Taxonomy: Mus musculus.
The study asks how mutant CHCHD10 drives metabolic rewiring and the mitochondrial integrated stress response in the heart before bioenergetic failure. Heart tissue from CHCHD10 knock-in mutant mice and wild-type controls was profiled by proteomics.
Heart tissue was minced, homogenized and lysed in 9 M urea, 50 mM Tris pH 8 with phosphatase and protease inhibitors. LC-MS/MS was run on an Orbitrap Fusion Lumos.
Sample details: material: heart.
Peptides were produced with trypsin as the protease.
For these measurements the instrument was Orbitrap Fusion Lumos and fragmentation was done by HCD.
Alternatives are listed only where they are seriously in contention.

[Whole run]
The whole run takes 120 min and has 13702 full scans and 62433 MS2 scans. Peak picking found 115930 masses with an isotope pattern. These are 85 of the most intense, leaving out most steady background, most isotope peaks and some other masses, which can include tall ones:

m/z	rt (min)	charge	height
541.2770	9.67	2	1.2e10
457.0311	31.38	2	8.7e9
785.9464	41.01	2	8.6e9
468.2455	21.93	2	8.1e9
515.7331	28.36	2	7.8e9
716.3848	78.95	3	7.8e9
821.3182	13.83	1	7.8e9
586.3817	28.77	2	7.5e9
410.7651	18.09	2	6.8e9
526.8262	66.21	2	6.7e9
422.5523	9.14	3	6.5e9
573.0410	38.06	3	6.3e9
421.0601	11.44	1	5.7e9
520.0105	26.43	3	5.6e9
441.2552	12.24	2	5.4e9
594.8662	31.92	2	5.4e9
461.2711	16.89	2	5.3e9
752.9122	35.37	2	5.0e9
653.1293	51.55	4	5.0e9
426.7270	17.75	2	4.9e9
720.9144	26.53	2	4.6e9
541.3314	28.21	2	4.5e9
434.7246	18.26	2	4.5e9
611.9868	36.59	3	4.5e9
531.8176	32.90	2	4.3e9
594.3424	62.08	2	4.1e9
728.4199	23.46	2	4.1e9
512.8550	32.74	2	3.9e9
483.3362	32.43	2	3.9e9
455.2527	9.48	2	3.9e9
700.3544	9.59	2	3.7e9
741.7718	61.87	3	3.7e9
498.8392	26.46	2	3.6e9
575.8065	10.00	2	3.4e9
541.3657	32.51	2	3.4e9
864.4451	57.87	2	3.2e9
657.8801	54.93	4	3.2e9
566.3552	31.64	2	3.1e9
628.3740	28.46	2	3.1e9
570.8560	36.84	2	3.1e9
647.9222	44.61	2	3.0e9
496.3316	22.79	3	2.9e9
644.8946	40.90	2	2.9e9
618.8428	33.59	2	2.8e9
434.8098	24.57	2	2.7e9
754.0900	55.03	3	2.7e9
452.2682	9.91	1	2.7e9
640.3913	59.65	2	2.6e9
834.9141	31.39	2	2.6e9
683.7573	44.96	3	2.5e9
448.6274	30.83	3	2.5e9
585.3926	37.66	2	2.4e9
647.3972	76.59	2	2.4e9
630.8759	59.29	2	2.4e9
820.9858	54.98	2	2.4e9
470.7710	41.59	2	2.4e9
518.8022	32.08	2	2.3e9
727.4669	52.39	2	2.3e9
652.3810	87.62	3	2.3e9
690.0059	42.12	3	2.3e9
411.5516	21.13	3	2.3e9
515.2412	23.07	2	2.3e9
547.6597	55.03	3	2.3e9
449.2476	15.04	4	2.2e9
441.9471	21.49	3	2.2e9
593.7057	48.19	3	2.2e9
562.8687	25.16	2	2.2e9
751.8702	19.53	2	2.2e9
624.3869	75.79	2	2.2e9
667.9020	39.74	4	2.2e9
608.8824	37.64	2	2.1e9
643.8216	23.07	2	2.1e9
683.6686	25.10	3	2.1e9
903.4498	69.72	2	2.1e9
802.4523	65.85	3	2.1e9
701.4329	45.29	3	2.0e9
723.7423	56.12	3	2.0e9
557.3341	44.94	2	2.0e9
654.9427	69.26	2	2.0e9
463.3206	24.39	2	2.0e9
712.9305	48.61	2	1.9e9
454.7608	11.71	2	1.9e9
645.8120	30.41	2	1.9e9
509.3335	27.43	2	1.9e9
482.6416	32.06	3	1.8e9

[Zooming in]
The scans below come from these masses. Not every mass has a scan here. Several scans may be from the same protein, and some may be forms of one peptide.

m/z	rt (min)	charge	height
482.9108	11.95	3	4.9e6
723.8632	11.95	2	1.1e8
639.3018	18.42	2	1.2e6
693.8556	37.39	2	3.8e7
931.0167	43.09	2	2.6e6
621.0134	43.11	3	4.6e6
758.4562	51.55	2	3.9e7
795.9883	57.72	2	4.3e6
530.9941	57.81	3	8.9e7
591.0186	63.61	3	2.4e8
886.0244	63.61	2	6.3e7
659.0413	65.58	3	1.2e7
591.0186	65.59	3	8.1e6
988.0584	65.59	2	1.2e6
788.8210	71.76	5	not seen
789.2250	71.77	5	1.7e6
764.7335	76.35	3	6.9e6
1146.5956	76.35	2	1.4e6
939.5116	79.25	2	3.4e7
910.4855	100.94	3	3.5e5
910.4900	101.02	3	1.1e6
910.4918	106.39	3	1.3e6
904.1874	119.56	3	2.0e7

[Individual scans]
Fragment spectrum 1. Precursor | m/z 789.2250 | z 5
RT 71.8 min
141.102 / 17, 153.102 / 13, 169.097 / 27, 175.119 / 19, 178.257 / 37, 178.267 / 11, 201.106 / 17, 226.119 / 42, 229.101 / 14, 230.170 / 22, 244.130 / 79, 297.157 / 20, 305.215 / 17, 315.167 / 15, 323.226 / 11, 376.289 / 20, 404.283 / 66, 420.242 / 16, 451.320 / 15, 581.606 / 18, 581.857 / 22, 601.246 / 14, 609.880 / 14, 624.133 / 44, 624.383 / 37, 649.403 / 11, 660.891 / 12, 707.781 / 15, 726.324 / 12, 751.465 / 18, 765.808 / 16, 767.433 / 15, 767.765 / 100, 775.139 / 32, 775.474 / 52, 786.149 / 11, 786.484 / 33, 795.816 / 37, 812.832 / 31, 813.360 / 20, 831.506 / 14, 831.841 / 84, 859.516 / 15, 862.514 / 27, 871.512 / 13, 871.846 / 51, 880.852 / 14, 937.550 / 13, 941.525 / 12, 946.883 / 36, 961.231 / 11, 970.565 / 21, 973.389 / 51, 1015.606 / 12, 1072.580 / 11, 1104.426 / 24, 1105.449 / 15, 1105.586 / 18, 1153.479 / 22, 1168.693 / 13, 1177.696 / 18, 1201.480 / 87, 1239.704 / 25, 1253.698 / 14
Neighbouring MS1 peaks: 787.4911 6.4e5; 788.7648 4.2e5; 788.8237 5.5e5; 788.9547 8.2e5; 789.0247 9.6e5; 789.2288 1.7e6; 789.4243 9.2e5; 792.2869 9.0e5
Best hit: (tmtpro)-K(tmtpro)LDREEIK(tmtpro)PVMALGM(ox)VPMC(cam)SYQMER with an M+2 precursor (prob. 0.65); (tmtpro)-K(tmtpro)LDREEIK(tmtpro)PVM(ox)ALGMVPMC(cam)SYQMER with an M+2 precursor (prob. 0.30)
Protein: Carnitine O-palmitoyltransferase 1, muscle isoform (Cpt1b, Q924X2)
What each peak is for the first candidate: 175.119 is y1, 305.215 is cleaved tag, 601.246 is y9++, 707.781 is b10+++, 726.324 is y5, 751.465 is b11+++, 775.139 is b12+++, 775.474 is b12+++ isotope, 812.832 is b13+++, 813.360 is y6, 831.841 is b14+++, 880.852 is b15+++, 973.389 is y7, 1104.426 is y8, 1201.480 is y9

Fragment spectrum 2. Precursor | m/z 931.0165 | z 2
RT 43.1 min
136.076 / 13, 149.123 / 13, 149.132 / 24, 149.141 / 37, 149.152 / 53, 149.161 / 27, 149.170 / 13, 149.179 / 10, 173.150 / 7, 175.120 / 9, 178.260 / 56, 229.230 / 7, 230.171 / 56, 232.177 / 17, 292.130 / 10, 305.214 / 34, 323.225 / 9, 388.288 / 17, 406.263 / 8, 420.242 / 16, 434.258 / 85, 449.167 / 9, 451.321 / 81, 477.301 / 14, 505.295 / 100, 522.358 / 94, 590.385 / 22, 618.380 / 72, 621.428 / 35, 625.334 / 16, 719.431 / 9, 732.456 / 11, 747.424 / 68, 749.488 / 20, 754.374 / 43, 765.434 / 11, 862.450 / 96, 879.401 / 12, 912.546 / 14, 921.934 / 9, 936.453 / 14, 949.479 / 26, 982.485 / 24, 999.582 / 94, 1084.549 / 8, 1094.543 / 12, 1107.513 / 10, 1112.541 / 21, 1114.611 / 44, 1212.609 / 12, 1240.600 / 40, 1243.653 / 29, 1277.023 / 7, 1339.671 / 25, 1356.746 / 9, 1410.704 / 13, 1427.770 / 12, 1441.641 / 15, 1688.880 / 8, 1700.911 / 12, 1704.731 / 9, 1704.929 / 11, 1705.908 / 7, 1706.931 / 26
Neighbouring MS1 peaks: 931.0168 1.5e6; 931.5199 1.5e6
Best hit: (tmtpro)-EAIEN(deam)SYQVAK(tmtpro) (prob. 0.99)
Protein: Carnitine O-palmitoyltransferase 1, muscle isoform (Cpt1b, Q924X2)
What each peak is: 136.076 is immonium Y, 292.130 is int(YQ), 305.214 is cleaved tag, 406.263 is a1, 434.258 is b1, 451.321 is y1, 477.301 is a2, 505.295 is b2, 522.358 is y2, 590.385 is a3, 618.380 is b3, 621.428 is y3, 719.431 is a4, 732.456 is y4-NH3, 747.424 is b4, 749.488 is y4, 862.450 is b5, 912.546 is y5, 949.479 is b6, 999.582 is y6, 1084.549 is a7, 1094.543 is b7-H2O, 1112.541 is b7, 1114.611 is y7, 1212.609 is a8, 1240.600 is b8, 1243.653 is y8, 1339.671 is b9, 1356.746 is y9, 1410.704 is b10, 1427.770 is y10

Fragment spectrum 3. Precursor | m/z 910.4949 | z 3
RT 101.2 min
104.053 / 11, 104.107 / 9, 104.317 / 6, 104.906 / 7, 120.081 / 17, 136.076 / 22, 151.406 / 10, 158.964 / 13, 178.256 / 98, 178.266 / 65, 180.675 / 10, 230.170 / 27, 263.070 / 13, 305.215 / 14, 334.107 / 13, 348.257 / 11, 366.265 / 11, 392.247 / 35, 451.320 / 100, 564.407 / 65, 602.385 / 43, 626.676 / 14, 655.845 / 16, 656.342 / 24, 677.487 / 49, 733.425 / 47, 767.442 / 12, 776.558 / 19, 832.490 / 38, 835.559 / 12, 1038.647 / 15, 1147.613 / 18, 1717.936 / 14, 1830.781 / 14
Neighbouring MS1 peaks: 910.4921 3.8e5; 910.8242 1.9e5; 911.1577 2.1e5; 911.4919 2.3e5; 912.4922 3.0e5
Best hit: (tmtpro)-SPLMVNSNYYAM(ox)DFVLIK(tmtpro) (prob. 0.99)
Protein: Carnitine O-palmitoyltransferase 1, muscle isoform (Cpt1b, Q924X2)
What each peak is: 104.053 is immonium M, 120.081 is immonium F, 136.076 is immonium Y, 263.070 is int(M(ox)D), 305.215 is cleaved tag, 334.107 is int(AM(ox)D), 392.247 is b1, 451.320 is y1, 564.407 is y2, 602.385 is b3, 677.487 is y3, 733.425 is b4, 776.558 is y4, 832.490 is b5, 1038.647 is y6, 1147.613 is b8

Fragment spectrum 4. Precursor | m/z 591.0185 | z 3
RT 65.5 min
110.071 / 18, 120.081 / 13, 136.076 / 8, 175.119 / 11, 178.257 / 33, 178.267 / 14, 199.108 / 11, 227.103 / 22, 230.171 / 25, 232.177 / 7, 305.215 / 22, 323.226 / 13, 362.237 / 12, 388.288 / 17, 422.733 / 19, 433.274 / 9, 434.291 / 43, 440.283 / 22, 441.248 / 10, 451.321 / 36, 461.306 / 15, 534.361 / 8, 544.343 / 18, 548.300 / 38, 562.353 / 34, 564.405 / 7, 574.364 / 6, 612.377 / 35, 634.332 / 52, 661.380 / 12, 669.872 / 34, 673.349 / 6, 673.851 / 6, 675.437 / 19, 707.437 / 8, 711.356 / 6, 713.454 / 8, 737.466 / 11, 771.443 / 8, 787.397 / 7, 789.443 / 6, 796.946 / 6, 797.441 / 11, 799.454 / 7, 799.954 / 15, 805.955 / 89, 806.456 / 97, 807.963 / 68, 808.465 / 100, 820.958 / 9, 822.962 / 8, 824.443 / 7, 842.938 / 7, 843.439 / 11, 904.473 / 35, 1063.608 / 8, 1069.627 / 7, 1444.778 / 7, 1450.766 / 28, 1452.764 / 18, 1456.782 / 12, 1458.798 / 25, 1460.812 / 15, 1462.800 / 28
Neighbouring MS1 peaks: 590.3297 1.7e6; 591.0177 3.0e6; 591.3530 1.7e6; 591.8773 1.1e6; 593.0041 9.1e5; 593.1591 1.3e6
Best hit: (tmtpro)-QDLQDLFRK(tmtpro) (prob. 0.99)
Protein: Carnitine O-palmitoyltransferase 1, muscle isoform (Cpt1b, Q924X2)
What each peak is: 120.081 is immonium F, 305.215 is cleaved tag, 433.274 is b1, 434.291 is y4++, 451.321 is y1, 548.300 is b2, 612.377 is y7++, 661.380 is b3, 737.466 is y3-NH3, 789.443 is b4, 904.473 is b5

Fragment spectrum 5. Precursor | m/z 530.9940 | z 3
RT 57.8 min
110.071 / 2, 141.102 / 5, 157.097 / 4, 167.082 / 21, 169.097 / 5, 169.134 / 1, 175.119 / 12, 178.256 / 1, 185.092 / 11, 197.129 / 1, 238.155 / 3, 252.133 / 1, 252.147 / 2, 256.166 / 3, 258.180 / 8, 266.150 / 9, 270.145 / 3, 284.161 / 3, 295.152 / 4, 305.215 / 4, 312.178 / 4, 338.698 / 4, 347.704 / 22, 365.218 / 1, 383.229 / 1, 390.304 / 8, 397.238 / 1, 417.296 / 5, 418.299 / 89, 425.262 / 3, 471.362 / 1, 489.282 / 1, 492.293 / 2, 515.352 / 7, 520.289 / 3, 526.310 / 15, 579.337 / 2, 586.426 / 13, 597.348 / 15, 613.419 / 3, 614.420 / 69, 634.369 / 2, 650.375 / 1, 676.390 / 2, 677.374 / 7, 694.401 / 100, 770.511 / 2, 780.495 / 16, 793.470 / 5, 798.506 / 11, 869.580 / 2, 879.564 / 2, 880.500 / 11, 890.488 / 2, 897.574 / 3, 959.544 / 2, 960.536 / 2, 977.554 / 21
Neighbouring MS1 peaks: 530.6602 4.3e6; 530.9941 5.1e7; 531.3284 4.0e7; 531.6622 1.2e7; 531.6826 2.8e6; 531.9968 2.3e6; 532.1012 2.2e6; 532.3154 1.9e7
Best hit: (tmtpro)-LPVPSVPATIHR (prob. 0.99)
Protein: Carnitine O-palmitoyltransferase 1, muscle isoform (Cpt1b, Q924X2)
What each peak is: 110.071 is immonium H, 141.102 is int(PA-CO), 157.097 is int(PS-CO), 167.082 is int(PS-H2O), 169.097 is int(PA), 169.134 is int(PV-CO), 175.119 is y1, 185.092 is int(PS), 197.129 is int(PV), 252.133 is int(PAT-H2O), 266.150 is int(VPS-H2O), 270.145 is int(PAT), 284.161 is int(VPS), 295.152 is y2-NH3, 305.215 is cleaved tag, 312.178 is y2, 338.698 is y6-H2O++, 347.704 is y6++, 383.229 is int(VPSV), 390.304 is a1, 397.238 is y7++, 418.299 is b1, 425.262 is y3, 489.282 is y9++, 515.352 is b2, 520.289 is int(PATIH), 526.310 is y4, 579.337 is y5-H2O, 586.426 is a3, 597.348 is y5, 614.420 is b3, 676.390 is y6-H2O, 677.374 is y6-NH3, 694.401 is y6, 770.511 is a5, 780.495 is b5-H2O, 793.470 is y7, 798.506 is b5, 869.580 is a6, 879.564 is b6-H2O, 880.500 is y8, 897.574 is b6, 959.544 is y9-H2O, 960.536 is y9-NH3, 977.554 is y9

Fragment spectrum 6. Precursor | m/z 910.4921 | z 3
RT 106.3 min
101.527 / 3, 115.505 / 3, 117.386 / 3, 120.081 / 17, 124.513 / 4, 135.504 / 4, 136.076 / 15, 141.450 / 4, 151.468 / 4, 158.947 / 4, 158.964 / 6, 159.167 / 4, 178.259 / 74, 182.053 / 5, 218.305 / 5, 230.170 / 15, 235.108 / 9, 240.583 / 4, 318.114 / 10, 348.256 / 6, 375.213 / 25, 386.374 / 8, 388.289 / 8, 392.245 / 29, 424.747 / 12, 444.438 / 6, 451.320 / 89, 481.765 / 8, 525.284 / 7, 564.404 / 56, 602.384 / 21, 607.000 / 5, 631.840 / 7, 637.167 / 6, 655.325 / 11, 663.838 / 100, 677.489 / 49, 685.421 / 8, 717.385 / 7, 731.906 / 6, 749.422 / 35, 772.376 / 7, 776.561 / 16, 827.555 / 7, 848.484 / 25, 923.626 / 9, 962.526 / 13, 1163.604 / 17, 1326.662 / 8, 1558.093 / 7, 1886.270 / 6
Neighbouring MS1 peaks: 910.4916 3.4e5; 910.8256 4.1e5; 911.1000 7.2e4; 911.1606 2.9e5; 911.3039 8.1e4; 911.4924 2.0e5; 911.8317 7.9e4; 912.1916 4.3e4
Same precursor as scan 3, but 5 min later. A modification may sit on another residue here, which would move the fragments between the two sites. The peaks in common include that scan's b1, b3, y1, y2, y3 and y4.
Best hit: (tmtpro)-SPLM(ox)VNSNYYAMDFVLIK(tmtpro) (prob. 0.99)
Protein: Carnitine O-palmitoyltransferase 1, muscle isoform (Cpt1b, Q924X2)
What each peak is: 120.081 is immonium F, 136.076 is immonium Y, 235.108 is int(YA), 318.114 is int(AMD), 392.245 is b1, 451.320 is y1, 564.404 is y2, 602.384 is b3, 677.489 is y3, 685.421 is b4-CH4SO, 749.422 is b4, 776.561 is y4, 848.484 is b5, 923.626 is y5, 962.526 is b6, 1163.604 is b8, 1326.662 is b9

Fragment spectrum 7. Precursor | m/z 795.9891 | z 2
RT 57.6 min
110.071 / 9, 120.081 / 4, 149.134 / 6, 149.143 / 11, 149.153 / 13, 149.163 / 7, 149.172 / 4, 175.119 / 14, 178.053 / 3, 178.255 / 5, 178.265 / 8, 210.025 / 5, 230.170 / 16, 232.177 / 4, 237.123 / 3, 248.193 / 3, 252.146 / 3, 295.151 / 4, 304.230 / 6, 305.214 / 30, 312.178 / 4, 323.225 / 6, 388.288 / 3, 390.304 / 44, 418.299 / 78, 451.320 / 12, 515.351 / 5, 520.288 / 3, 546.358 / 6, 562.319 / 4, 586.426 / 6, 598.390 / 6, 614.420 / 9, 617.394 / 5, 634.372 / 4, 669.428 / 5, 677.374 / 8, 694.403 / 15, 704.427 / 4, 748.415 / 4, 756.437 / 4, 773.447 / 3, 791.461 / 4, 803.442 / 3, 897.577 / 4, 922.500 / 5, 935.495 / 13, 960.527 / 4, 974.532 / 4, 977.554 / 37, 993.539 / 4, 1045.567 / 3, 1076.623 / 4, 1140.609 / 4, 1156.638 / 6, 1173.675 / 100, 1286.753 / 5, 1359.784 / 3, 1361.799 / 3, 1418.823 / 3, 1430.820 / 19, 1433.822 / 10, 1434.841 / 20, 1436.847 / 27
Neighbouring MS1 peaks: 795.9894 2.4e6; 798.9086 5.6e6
The same neutral mass as scan 5, in a different charge state and at about the same time. Shared peaks include that scan's b1, b2, b3, b6, y1, y2, y6 and y9.
Best hit: (tmtpro)-LPVPSVPATIHR (prob. 0.99)
Protein: Carnitine O-palmitoyltransferase 1, muscle isoform (Cpt1b, Q924X2)
What each peak is: 110.071 is immonium H, 175.119 is y1, 295.151 is y2-NH3, 305.214 is cleaved tag, 312.178 is y2, 390.304 is a1, 418.299 is b1, 515.351 is b2, 520.288 is int(PATIH), 586.426 is a3, 614.420 is b3, 677.374 is y6-NH3, 694.403 is y6, 897.577 is b6, 960.527 is y9-NH3, 977.554 is y9, 1076.623 is y10, 1156.638 is y11-NH3, 1173.675 is y11

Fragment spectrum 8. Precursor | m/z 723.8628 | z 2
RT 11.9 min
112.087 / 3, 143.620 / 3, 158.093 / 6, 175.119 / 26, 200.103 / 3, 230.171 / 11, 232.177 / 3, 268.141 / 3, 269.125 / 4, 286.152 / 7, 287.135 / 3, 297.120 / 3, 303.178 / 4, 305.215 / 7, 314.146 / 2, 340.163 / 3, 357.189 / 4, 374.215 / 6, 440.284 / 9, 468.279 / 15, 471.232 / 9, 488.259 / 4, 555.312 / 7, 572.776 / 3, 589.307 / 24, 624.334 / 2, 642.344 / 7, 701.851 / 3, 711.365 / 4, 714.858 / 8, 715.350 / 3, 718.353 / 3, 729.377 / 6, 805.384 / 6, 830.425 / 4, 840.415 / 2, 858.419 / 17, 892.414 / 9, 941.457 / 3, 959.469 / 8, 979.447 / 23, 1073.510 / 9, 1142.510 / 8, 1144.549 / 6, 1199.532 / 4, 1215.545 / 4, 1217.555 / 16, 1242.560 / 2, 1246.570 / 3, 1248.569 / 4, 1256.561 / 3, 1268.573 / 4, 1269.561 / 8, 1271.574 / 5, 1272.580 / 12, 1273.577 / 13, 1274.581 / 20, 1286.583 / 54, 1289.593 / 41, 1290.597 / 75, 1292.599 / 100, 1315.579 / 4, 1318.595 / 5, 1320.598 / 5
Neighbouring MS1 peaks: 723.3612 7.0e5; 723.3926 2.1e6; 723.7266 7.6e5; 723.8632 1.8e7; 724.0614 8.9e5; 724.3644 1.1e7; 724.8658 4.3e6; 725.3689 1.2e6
Best hit: (tmtpro)-YSSSETNAQR (prob. 0.99)
Protein: Carnitine O-palmitoyltransferase 1, muscle isoform (Cpt1b, Q924X2)
What each peak is: 112.087 is immonium R-NH3, 158.093 is y1-NH3, 175.119 is y1, 269.125 is int(TNA-H2O), 286.152 is y2-NH3, 287.135 is int(TNA), 303.178 is y2, 305.215 is cleaved tag, 314.146 is int(NAQ), 357.189 is y3-NH3, 374.215 is y3, 440.284 is a1, 468.279 is b1, 471.232 is y4-NH3, 488.259 is y4, 555.312 is b2, 589.307 is y5, 624.334 is b3-H2O, 642.344 is b3, 711.365 is b4-H2O, 714.858 is parent-H2O++, 715.350 is parent-NH3++, 718.353 is y6, 729.377 is b4, 805.384 is y7, 830.425 is a5, 840.415 is b5-H2O, 858.419 is b5, 892.414 is y8, 941.457 is b6-H2O, 959.469 is b6, 979.447 is y9, 1073.510 is b7, 1144.549 is b8

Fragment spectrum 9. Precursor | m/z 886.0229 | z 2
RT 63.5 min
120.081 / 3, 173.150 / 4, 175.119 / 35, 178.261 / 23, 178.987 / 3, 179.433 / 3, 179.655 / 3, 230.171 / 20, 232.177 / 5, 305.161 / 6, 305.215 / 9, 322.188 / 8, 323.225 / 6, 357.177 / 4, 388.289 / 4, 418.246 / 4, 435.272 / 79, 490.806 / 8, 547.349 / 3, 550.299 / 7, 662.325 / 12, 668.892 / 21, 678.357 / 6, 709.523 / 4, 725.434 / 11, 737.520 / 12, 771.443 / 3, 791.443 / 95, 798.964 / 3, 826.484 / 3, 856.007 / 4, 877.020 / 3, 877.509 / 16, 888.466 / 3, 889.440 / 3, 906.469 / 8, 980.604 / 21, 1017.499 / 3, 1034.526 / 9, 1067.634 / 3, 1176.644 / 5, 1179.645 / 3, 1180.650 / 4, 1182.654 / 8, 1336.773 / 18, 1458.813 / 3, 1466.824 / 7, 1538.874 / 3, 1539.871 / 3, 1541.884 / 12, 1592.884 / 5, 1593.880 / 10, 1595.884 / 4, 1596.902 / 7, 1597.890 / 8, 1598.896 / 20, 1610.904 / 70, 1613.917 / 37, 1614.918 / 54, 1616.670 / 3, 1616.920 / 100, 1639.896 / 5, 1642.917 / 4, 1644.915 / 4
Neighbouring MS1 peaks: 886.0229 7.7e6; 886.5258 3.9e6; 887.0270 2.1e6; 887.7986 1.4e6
Best hit: (tmtpro)-K(tmtpro)QDLQDLFR (prob. 0.99)
Protein: Carnitine O-palmitoyltransferase 1, muscle isoform (Cpt1b, Q924X2)
What each peak is: 120.081 is immonium F, 175.119 is y1, 305.161 is y2-NH3, 305.215 is cleaved tag, 322.188 is y2, 357.177 is int(QDL), 418.246 is y3-NH3, 435.272 is y3, 547.349 is b4++, 550.299 is y4, 668.892 is b6++, 678.357 is y5, 709.523 is a1, 725.434 is b7++, 737.520 is b1, 791.443 is y6, 798.964 is b8++, 877.020 is parent-H2O++, 877.509 is parent-NH3++, 888.466 is y7-H2O, 889.440 is y7-NH3, 906.469 is y7, 980.604 is b3, 1017.499 is y8-NH3, 1034.526 is y8, 1336.773 is b6

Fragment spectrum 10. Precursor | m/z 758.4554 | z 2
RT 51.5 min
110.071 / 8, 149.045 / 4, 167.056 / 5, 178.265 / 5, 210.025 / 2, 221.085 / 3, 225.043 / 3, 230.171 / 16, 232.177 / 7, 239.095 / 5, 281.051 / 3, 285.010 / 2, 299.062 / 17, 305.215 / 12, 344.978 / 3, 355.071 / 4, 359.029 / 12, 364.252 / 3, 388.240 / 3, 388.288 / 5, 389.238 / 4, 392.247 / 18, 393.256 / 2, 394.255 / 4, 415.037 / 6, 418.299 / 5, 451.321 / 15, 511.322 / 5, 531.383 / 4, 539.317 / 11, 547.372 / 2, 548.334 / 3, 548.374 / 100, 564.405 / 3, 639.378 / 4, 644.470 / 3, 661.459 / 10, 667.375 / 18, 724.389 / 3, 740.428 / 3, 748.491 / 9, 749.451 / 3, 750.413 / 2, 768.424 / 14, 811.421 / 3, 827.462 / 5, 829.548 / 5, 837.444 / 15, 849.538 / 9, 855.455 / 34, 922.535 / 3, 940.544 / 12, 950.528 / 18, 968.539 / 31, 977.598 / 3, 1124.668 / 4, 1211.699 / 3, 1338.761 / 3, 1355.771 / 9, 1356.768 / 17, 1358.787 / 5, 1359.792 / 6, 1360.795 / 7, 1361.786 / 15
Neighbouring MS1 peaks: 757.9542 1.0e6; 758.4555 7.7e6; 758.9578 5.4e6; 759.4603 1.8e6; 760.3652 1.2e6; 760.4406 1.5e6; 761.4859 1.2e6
Best hit: (tmtpro)-SFQTSLPK(tmtpro) (prob. 0.99)
Protein: Carnitine O-palmitoyltransferase 1, muscle isoform (Cpt1b, Q924X2)
What each peak is: 305.215 is cleaved tag, 364.252 is a1, 392.247 is b1, 451.321 is y1, 511.322 is a2, 539.317 is b2, 548.374 is y2, 639.378 is a3, 661.459 is y3, 667.375 is b3, 740.428 is a4, 748.491 is y4, 749.451 is parent-H2O++, 750.413 is b4-H2O, 768.424 is b4, 827.462 is a5, 837.444 is b5-H2O, 849.538 is y5, 855.455 is b5, 940.544 is a6, 950.528 is b6-H2O, 968.539 is b6, 977.598 is y6, 1124.668 is y7

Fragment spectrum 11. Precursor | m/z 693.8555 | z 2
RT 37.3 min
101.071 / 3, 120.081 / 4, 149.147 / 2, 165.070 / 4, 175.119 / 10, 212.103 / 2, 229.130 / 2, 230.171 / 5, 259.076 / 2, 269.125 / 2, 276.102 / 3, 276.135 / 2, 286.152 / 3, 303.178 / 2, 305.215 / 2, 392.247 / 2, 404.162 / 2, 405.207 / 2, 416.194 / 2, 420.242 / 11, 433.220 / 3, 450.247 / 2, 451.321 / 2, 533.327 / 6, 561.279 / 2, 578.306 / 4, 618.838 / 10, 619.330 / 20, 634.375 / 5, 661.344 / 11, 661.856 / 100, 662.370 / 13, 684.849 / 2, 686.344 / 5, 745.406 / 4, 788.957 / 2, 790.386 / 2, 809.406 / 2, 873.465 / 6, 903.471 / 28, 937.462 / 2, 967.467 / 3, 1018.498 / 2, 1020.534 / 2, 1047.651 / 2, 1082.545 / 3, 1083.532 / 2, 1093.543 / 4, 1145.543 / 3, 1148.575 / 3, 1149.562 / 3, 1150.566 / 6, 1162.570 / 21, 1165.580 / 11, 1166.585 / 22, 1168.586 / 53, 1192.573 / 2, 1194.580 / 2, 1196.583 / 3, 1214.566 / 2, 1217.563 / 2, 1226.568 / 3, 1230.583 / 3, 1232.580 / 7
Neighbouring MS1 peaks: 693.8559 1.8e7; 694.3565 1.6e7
Best hit: (tmtpro)-DLEM(ox)QFQR (prob. 0.99)
Protein: Carnitine O-palmitoyltransferase 1, muscle isoform (Cpt1b, Q924X2)
What each peak is: 101.071 is immonium Q, 120.081 is immonium F, 175.119 is y1, 286.152 is y2-NH3, 303.178 is y2, 305.215 is cleaved tag, 392.247 is a1, 420.242 is b1, 433.220 is y3-NH3, 450.247 is y3, 533.327 is b2, 561.279 is y4-NH3, 578.306 is y4, 634.375 is a3, 661.344 is y5-CH4SO, 661.856 is parent-CH4SO++, 662.370 is b3, 684.849 is parent-H2O++, 745.406 is b4-CH4SO, 790.386 is y6-CH4SO, 809.406 is b4, 873.465 is b5-CH4SO, 903.471 is y7-CH4SO, 937.462 is b5, 967.467 is y7, 1020.534 is b6-CH4SO, 1194.580 is b7-H2O

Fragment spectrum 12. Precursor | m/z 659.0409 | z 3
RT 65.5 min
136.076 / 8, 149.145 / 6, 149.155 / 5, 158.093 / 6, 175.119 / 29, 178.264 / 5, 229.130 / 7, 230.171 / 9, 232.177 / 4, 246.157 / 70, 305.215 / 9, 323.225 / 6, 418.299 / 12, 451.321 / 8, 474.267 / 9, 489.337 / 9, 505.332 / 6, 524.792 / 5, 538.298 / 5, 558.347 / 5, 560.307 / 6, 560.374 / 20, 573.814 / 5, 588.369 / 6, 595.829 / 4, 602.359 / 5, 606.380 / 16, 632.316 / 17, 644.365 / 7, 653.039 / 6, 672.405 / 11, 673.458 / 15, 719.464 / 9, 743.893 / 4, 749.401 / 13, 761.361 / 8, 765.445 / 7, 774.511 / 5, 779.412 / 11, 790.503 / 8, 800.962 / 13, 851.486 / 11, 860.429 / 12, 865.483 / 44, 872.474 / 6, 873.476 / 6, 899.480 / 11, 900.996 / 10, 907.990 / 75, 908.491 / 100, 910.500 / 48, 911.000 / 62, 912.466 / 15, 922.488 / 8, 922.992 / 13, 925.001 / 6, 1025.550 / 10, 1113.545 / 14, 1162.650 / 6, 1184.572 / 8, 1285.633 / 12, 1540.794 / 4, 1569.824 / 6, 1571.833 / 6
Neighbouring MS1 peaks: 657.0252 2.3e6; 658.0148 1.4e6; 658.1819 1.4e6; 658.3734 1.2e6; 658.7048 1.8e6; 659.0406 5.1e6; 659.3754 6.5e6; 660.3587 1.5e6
Best hit: (tmtpro)-LAALTAGGRVEWAEAR (prob. 0.99)
Protein: Carnitine O-palmitoyltransferase 1, muscle isoform (Cpt1b, Q924X2)
What each peak is: 158.093 is y1-NH3, 175.119 is y1, 229.130 is y2-NH3, 246.157 is y2, 305.215 is cleaved tag, 418.299 is b1, 489.337 is b2, 558.347 is b9++, 560.374 is b3, 632.316 is y5, 653.039 is parent-H2O+++, 672.405 is b11++, 673.458 is b4, 743.893 is y14++, 761.361 is y6, 765.445 is b12++, 774.511 is b5, 779.412 is y15++, 800.962 is b13++, 860.429 is y7, 865.483 is b14++, 900.996 is b15++, 1113.545 is y10-NH3, 1285.633 is y12-NH3, 1540.794 is y15-NH3

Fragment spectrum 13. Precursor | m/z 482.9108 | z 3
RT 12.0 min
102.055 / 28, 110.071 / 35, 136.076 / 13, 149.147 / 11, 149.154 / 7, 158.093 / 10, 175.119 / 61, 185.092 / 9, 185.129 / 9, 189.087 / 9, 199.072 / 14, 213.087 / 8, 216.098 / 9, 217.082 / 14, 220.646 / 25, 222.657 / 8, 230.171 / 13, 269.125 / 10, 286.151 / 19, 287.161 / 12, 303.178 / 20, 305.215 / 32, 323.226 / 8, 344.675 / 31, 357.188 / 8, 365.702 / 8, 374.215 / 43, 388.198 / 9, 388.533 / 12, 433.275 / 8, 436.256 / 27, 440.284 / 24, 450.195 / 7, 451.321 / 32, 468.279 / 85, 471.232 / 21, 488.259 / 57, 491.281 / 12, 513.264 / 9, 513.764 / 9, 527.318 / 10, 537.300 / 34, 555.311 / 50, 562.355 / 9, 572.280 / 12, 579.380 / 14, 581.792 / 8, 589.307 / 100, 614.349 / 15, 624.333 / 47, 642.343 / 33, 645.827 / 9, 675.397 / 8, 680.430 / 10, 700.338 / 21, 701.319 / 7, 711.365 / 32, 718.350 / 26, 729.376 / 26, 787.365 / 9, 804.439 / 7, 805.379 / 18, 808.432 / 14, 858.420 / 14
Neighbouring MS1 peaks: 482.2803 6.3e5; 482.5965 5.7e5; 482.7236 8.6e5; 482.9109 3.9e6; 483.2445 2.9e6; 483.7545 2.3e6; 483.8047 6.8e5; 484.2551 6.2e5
Same neutral mass as scan 8, at another charge and at about the same time. Shared peaks include that scan's b5, y1, y2, y3, y4, y5, y6 and y7.
Best hit: (tmtpro)-YSSSETNAQR (prob. 0.99)
Protein: Carnitine O-palmitoyltransferase 1, muscle isoform (Cpt1b, Q924X2)
What each peak is: 102.055 is immonium E, 136.076 is immonium Y, 158.093 is y1-NH3, 175.119 is y1, 189.087 is int(SE-CO), 199.072 is int(SE-H2O), 216.098 is int(TN), 217.082 is int(SE), 286.151 is y2-NH3, 303.178 is y2, 305.215 is cleaved tag, 357.188 is y3-NH3, 374.215 is y3, 440.284 is a1, 468.279 is b1, 471.232 is y4-NH3, 488.259 is y4, 527.318 is a2, 537.300 is b2-H2O, 555.311 is b2, 572.280 is y5-NH3, 589.307 is y5, 614.349 is a3, 624.333 is b3-H2O, 642.343 is b3, 700.338 is y6-H2O, 701.319 is y6-NH3, 711.365 is b4-H2O, 718.350 is y6, 729.376 is b4, 787.365 is y7-H2O, 805.379 is y7, 858.420 is b5

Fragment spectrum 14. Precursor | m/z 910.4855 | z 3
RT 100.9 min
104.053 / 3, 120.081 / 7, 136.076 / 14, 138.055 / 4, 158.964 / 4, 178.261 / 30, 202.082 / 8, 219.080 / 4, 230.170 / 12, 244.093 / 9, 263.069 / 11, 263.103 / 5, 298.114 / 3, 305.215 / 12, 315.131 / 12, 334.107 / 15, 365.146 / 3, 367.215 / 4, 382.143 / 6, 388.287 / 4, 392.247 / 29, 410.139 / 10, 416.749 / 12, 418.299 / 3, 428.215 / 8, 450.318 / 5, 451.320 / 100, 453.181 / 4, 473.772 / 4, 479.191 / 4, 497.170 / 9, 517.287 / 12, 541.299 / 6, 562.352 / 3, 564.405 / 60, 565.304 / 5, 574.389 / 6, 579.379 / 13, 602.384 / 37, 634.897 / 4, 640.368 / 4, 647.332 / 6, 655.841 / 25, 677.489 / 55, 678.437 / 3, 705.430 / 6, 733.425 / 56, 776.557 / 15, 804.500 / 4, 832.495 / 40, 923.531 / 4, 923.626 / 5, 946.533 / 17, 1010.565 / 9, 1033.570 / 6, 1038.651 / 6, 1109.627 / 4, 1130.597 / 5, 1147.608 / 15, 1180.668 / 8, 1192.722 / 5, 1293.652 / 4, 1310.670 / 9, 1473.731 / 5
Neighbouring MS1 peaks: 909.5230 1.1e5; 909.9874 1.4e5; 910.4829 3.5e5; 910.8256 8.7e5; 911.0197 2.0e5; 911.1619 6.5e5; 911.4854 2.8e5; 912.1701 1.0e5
Same precursor as scan 6, but 5 min earlier. A modification may sit on another residue here, which would move the fragments between the two sites. The peaks in common include scan 6's b1, b3, y1, y2, y3, y4 and y5.
Best hit: (tmtpro)-SPLMVNSNYYAM(ox)DFVLIK(tmtpro) (prob. 0.90)
Protein: Carnitine O-palmitoyltransferase 1, muscle isoform (Cpt1b, Q924X2)
What each peak is: 104.053 is immonium M, 120.081 is immonium F, 136.076 is immonium Y, 202.082 is int(NS), 219.080 is int(AM(ox)), 263.069 is int(M(ox)D), 263.103 is int(DF), 305.215 is cleaved tag, 334.107 is int(AM(ox)D), 365.146 is int(SNY), 382.143 is int(YAM(ox)), 392.247 is b1, 410.139 is int(M(ox)DF), 451.320 is y1, 479.191 is int(NSNY), 497.170 is int(YAM(ox)D), 564.405 is y2, 574.389 is a3, 602.384 is b3, 677.489 is y3, 705.430 is a4, 733.425 is b4, 776.557 is y4, 804.500 is a5, 832.495 is b5, 923.626 is y5, 946.533 is b6, 1033.570 is b7, 1038.651 is y6, 1147.608 is b8, 1192.722 is y8-CH4SO, 1293.652 is b9-NH3, 1310.670 is b9, 1473.731 is b10

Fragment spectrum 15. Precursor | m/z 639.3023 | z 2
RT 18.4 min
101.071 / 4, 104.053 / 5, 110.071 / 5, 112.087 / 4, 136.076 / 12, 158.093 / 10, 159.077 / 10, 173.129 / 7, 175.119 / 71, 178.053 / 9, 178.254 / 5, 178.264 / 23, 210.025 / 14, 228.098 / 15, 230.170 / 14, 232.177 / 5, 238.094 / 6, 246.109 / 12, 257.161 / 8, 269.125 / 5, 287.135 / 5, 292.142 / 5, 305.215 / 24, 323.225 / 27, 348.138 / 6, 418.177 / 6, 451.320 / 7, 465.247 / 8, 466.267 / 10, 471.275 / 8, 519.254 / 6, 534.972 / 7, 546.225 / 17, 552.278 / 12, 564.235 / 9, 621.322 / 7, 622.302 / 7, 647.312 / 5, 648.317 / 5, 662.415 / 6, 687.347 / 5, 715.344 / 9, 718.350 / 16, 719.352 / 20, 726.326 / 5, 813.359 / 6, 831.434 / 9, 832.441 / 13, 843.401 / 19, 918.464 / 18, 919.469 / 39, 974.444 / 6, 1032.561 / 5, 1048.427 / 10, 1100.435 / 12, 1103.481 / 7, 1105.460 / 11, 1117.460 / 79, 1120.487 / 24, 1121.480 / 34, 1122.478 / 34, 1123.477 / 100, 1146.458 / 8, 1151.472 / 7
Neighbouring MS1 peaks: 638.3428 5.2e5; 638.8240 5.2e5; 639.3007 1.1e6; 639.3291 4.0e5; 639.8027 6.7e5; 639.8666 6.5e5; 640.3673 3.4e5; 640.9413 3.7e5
Best hit: (tmtpro)-C(cam)SYQMER (prob. 0.99)
Protein: Carnitine O-palmitoyltransferase 1, muscle isoform (Cpt1b, Q924X2)
What each peak is: 101.071 is immonium Q, 104.053 is immonium M, 112.087 is immonium R-NH3, 136.076 is immonium Y, 158.093 is y1-NH3, 175.119 is y1, 287.135 is y2-NH3, 305.215 is cleaved tag, 418.177 is y3-NH3, 465.247 is b1, 552.278 is b2, 687.347 is a3, 715.344 is b3, 726.326 is y5, 813.359 is y6, 843.401 is b4, 974.444 is b5, 1103.481 is b6

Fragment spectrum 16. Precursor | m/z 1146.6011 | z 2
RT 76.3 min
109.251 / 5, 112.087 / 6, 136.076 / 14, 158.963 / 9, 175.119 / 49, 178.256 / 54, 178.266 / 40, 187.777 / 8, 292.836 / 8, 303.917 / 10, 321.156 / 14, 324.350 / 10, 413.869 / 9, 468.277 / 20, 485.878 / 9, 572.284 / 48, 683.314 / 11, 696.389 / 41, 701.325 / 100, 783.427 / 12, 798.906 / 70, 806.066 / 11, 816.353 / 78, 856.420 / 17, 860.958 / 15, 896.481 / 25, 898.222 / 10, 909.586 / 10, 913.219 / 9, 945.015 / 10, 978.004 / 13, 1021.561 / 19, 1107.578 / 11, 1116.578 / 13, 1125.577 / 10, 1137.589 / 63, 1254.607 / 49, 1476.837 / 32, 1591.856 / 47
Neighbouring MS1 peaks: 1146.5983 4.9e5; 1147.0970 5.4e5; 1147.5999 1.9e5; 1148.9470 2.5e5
Best hit: (tmtpro)-YLDSVRPLLDDEAYYR (prob. 0.99)
Protein: Carnitine O-palmitoyltransferase 1, muscle isoform (Cpt1b, Q924X2)
What each peak is: 112.087 is immonium R-NH3, 136.076 is immonium Y, 175.119 is y1, 321.156 is y2-NH3, 468.277 is b1, 572.284 is y4, 683.314 is y5-H2O, 696.389 is b3, 701.325 is y5, 783.427 is b4, 798.906 is y13++, 816.353 is y6, 856.420 is y14++, 860.958 is b12++, 896.481 is b13++, 978.004 is b14++, 1021.561 is b6-NH3, 1137.589 is parent-H2O++, 1254.607 is y10, 1476.837 is b10, 1591.856 is b11

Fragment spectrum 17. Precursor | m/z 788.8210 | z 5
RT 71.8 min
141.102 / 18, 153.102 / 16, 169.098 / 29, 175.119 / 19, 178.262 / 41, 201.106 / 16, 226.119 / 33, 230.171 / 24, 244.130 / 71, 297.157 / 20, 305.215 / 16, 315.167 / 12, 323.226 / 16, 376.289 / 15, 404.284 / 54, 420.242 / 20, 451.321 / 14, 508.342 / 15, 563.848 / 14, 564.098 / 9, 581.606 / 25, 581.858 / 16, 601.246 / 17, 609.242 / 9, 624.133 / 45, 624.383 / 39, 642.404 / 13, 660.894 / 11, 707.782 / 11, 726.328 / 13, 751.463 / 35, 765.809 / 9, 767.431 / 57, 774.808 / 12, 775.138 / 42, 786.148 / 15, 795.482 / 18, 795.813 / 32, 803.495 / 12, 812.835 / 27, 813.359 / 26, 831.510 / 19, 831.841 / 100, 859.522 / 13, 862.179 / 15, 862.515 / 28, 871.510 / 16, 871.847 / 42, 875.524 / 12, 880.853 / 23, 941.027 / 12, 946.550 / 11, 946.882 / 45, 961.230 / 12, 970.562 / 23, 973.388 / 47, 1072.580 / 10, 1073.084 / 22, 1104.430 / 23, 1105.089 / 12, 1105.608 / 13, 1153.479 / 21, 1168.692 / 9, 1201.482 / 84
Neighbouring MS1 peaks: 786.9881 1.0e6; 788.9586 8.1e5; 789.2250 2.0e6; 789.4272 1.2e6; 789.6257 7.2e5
Relative to scan 15, this peptide measures about 2662.48 Da heavier. Recurring here: scan 15's y1, y5 and y6.
Best hit: (tmtpro)-K(tmtpro)LDREEIK(tmtpro)PVMALGM(ox)VPMC(cam)SYQMER (prob. 0.65); (tmtpro)-K(tmtpro)LDREEIK(tmtpro)PVM(ox)ALGMVPMC(cam)SYQMER (prob. 0.30)
Protein: Carnitine O-palmitoyltransferase 1, muscle isoform (Cpt1b, Q924X2)
What each peak is for the first candidate: 175.119 is y1, 305.215 is cleaved tag, 601.246 is y9++, 642.404 is b8+++, 707.782 is b10+++, 726.328 is y5, 751.463 is b11+++, 775.138 is b12+++, 812.835 is b13+++, 813.359 is y6, 831.841 is b14+++, 880.853 is b15+++, 973.388 is y7, 1104.430 is y8, 1201.482 is y9

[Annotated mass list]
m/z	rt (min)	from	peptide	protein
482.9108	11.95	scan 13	(tmtpro)-YSSSETNAQR	Cpt1b
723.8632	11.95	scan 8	(tmtpro)-YSSSETNAQR	Cpt1b
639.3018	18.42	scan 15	(tmtpro)-C(cam)SYQMER	Cpt1b
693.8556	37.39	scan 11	(tmtpro)-DLEM(ox)QFQR	Cpt1b
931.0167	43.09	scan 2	(tmtpro)-EAIEN(deam)SYQVAK(tmtpro)	Cpt1b
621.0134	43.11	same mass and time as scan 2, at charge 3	(tmtpro)-EAIEN(deam)SYQVAK(tmtpro)	Cpt1b
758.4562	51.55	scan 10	(tmtpro)-SFQTSLPK(tmtpro)	Cpt1b
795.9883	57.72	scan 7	(tmtpro)-LPVPSVPATIHR	Cpt1b
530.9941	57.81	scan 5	(tmtpro)-LPVPSVPATIHR	Cpt1b
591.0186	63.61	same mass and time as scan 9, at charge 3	(tmtpro)-K(tmtpro)QDLQDLFR	Cpt1b
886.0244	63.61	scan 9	(tmtpro)-K(tmtpro)QDLQDLFR	Cpt1b
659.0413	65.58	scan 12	(tmtpro)-LAALTAGGRVEWAEAR	Cpt1b
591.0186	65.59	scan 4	(tmtpro)-QDLQDLFRK(tmtpro)	Cpt1b
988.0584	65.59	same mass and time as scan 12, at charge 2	(tmtpro)-LAALTAGGRVEWAEAR	Cpt1b
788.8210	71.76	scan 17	(tmtpro)-K(tmtpro)LDREEIK(tmtpro)PVMALGM(ox)VPMC(cam)SYQMER (site uncertain)	Cpt1b
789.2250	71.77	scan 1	(tmtpro)-K(tmtpro)LDREEIK(tmtpro)PVMALGM(ox)VPMC(cam)SYQMER with an M+2 precursor (site uncertain)	Cpt1b
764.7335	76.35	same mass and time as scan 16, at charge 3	(tmtpro)-YLDSVRPLLDDEAYYR	Cpt1b
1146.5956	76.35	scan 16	(tmtpro)-YLDSVRPLLDDEAYYR	Cpt1b
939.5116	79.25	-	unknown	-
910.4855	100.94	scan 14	(tmtpro)-SPLMVNSNYYAM(ox)DFVLIK(tmtpro)	Cpt1b
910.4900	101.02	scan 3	(tmtpro)-SPLMVNSNYYAM(ox)DFVLIK(tmtpro)	Cpt1b
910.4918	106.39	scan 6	(tmtpro)-SPLM(ox)VNSNYYAMDFVLIK(tmtpro)	Cpt1b
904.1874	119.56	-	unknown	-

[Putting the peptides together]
- Scans 1, 2, 3, 4, 5, 6, 7, 8, 9, 10, 11, 12, 13, 14, 15, 16 and 17: 12 peptides of Carnitine O-palmitoyltransferase 1, muscle isoform (Cpt1b, Q924X2). These scans cover residues 168-203, 248-265, 287-311, 359-366, 381-396, 528-538, 626-635 and 740-749 of its 772 residues.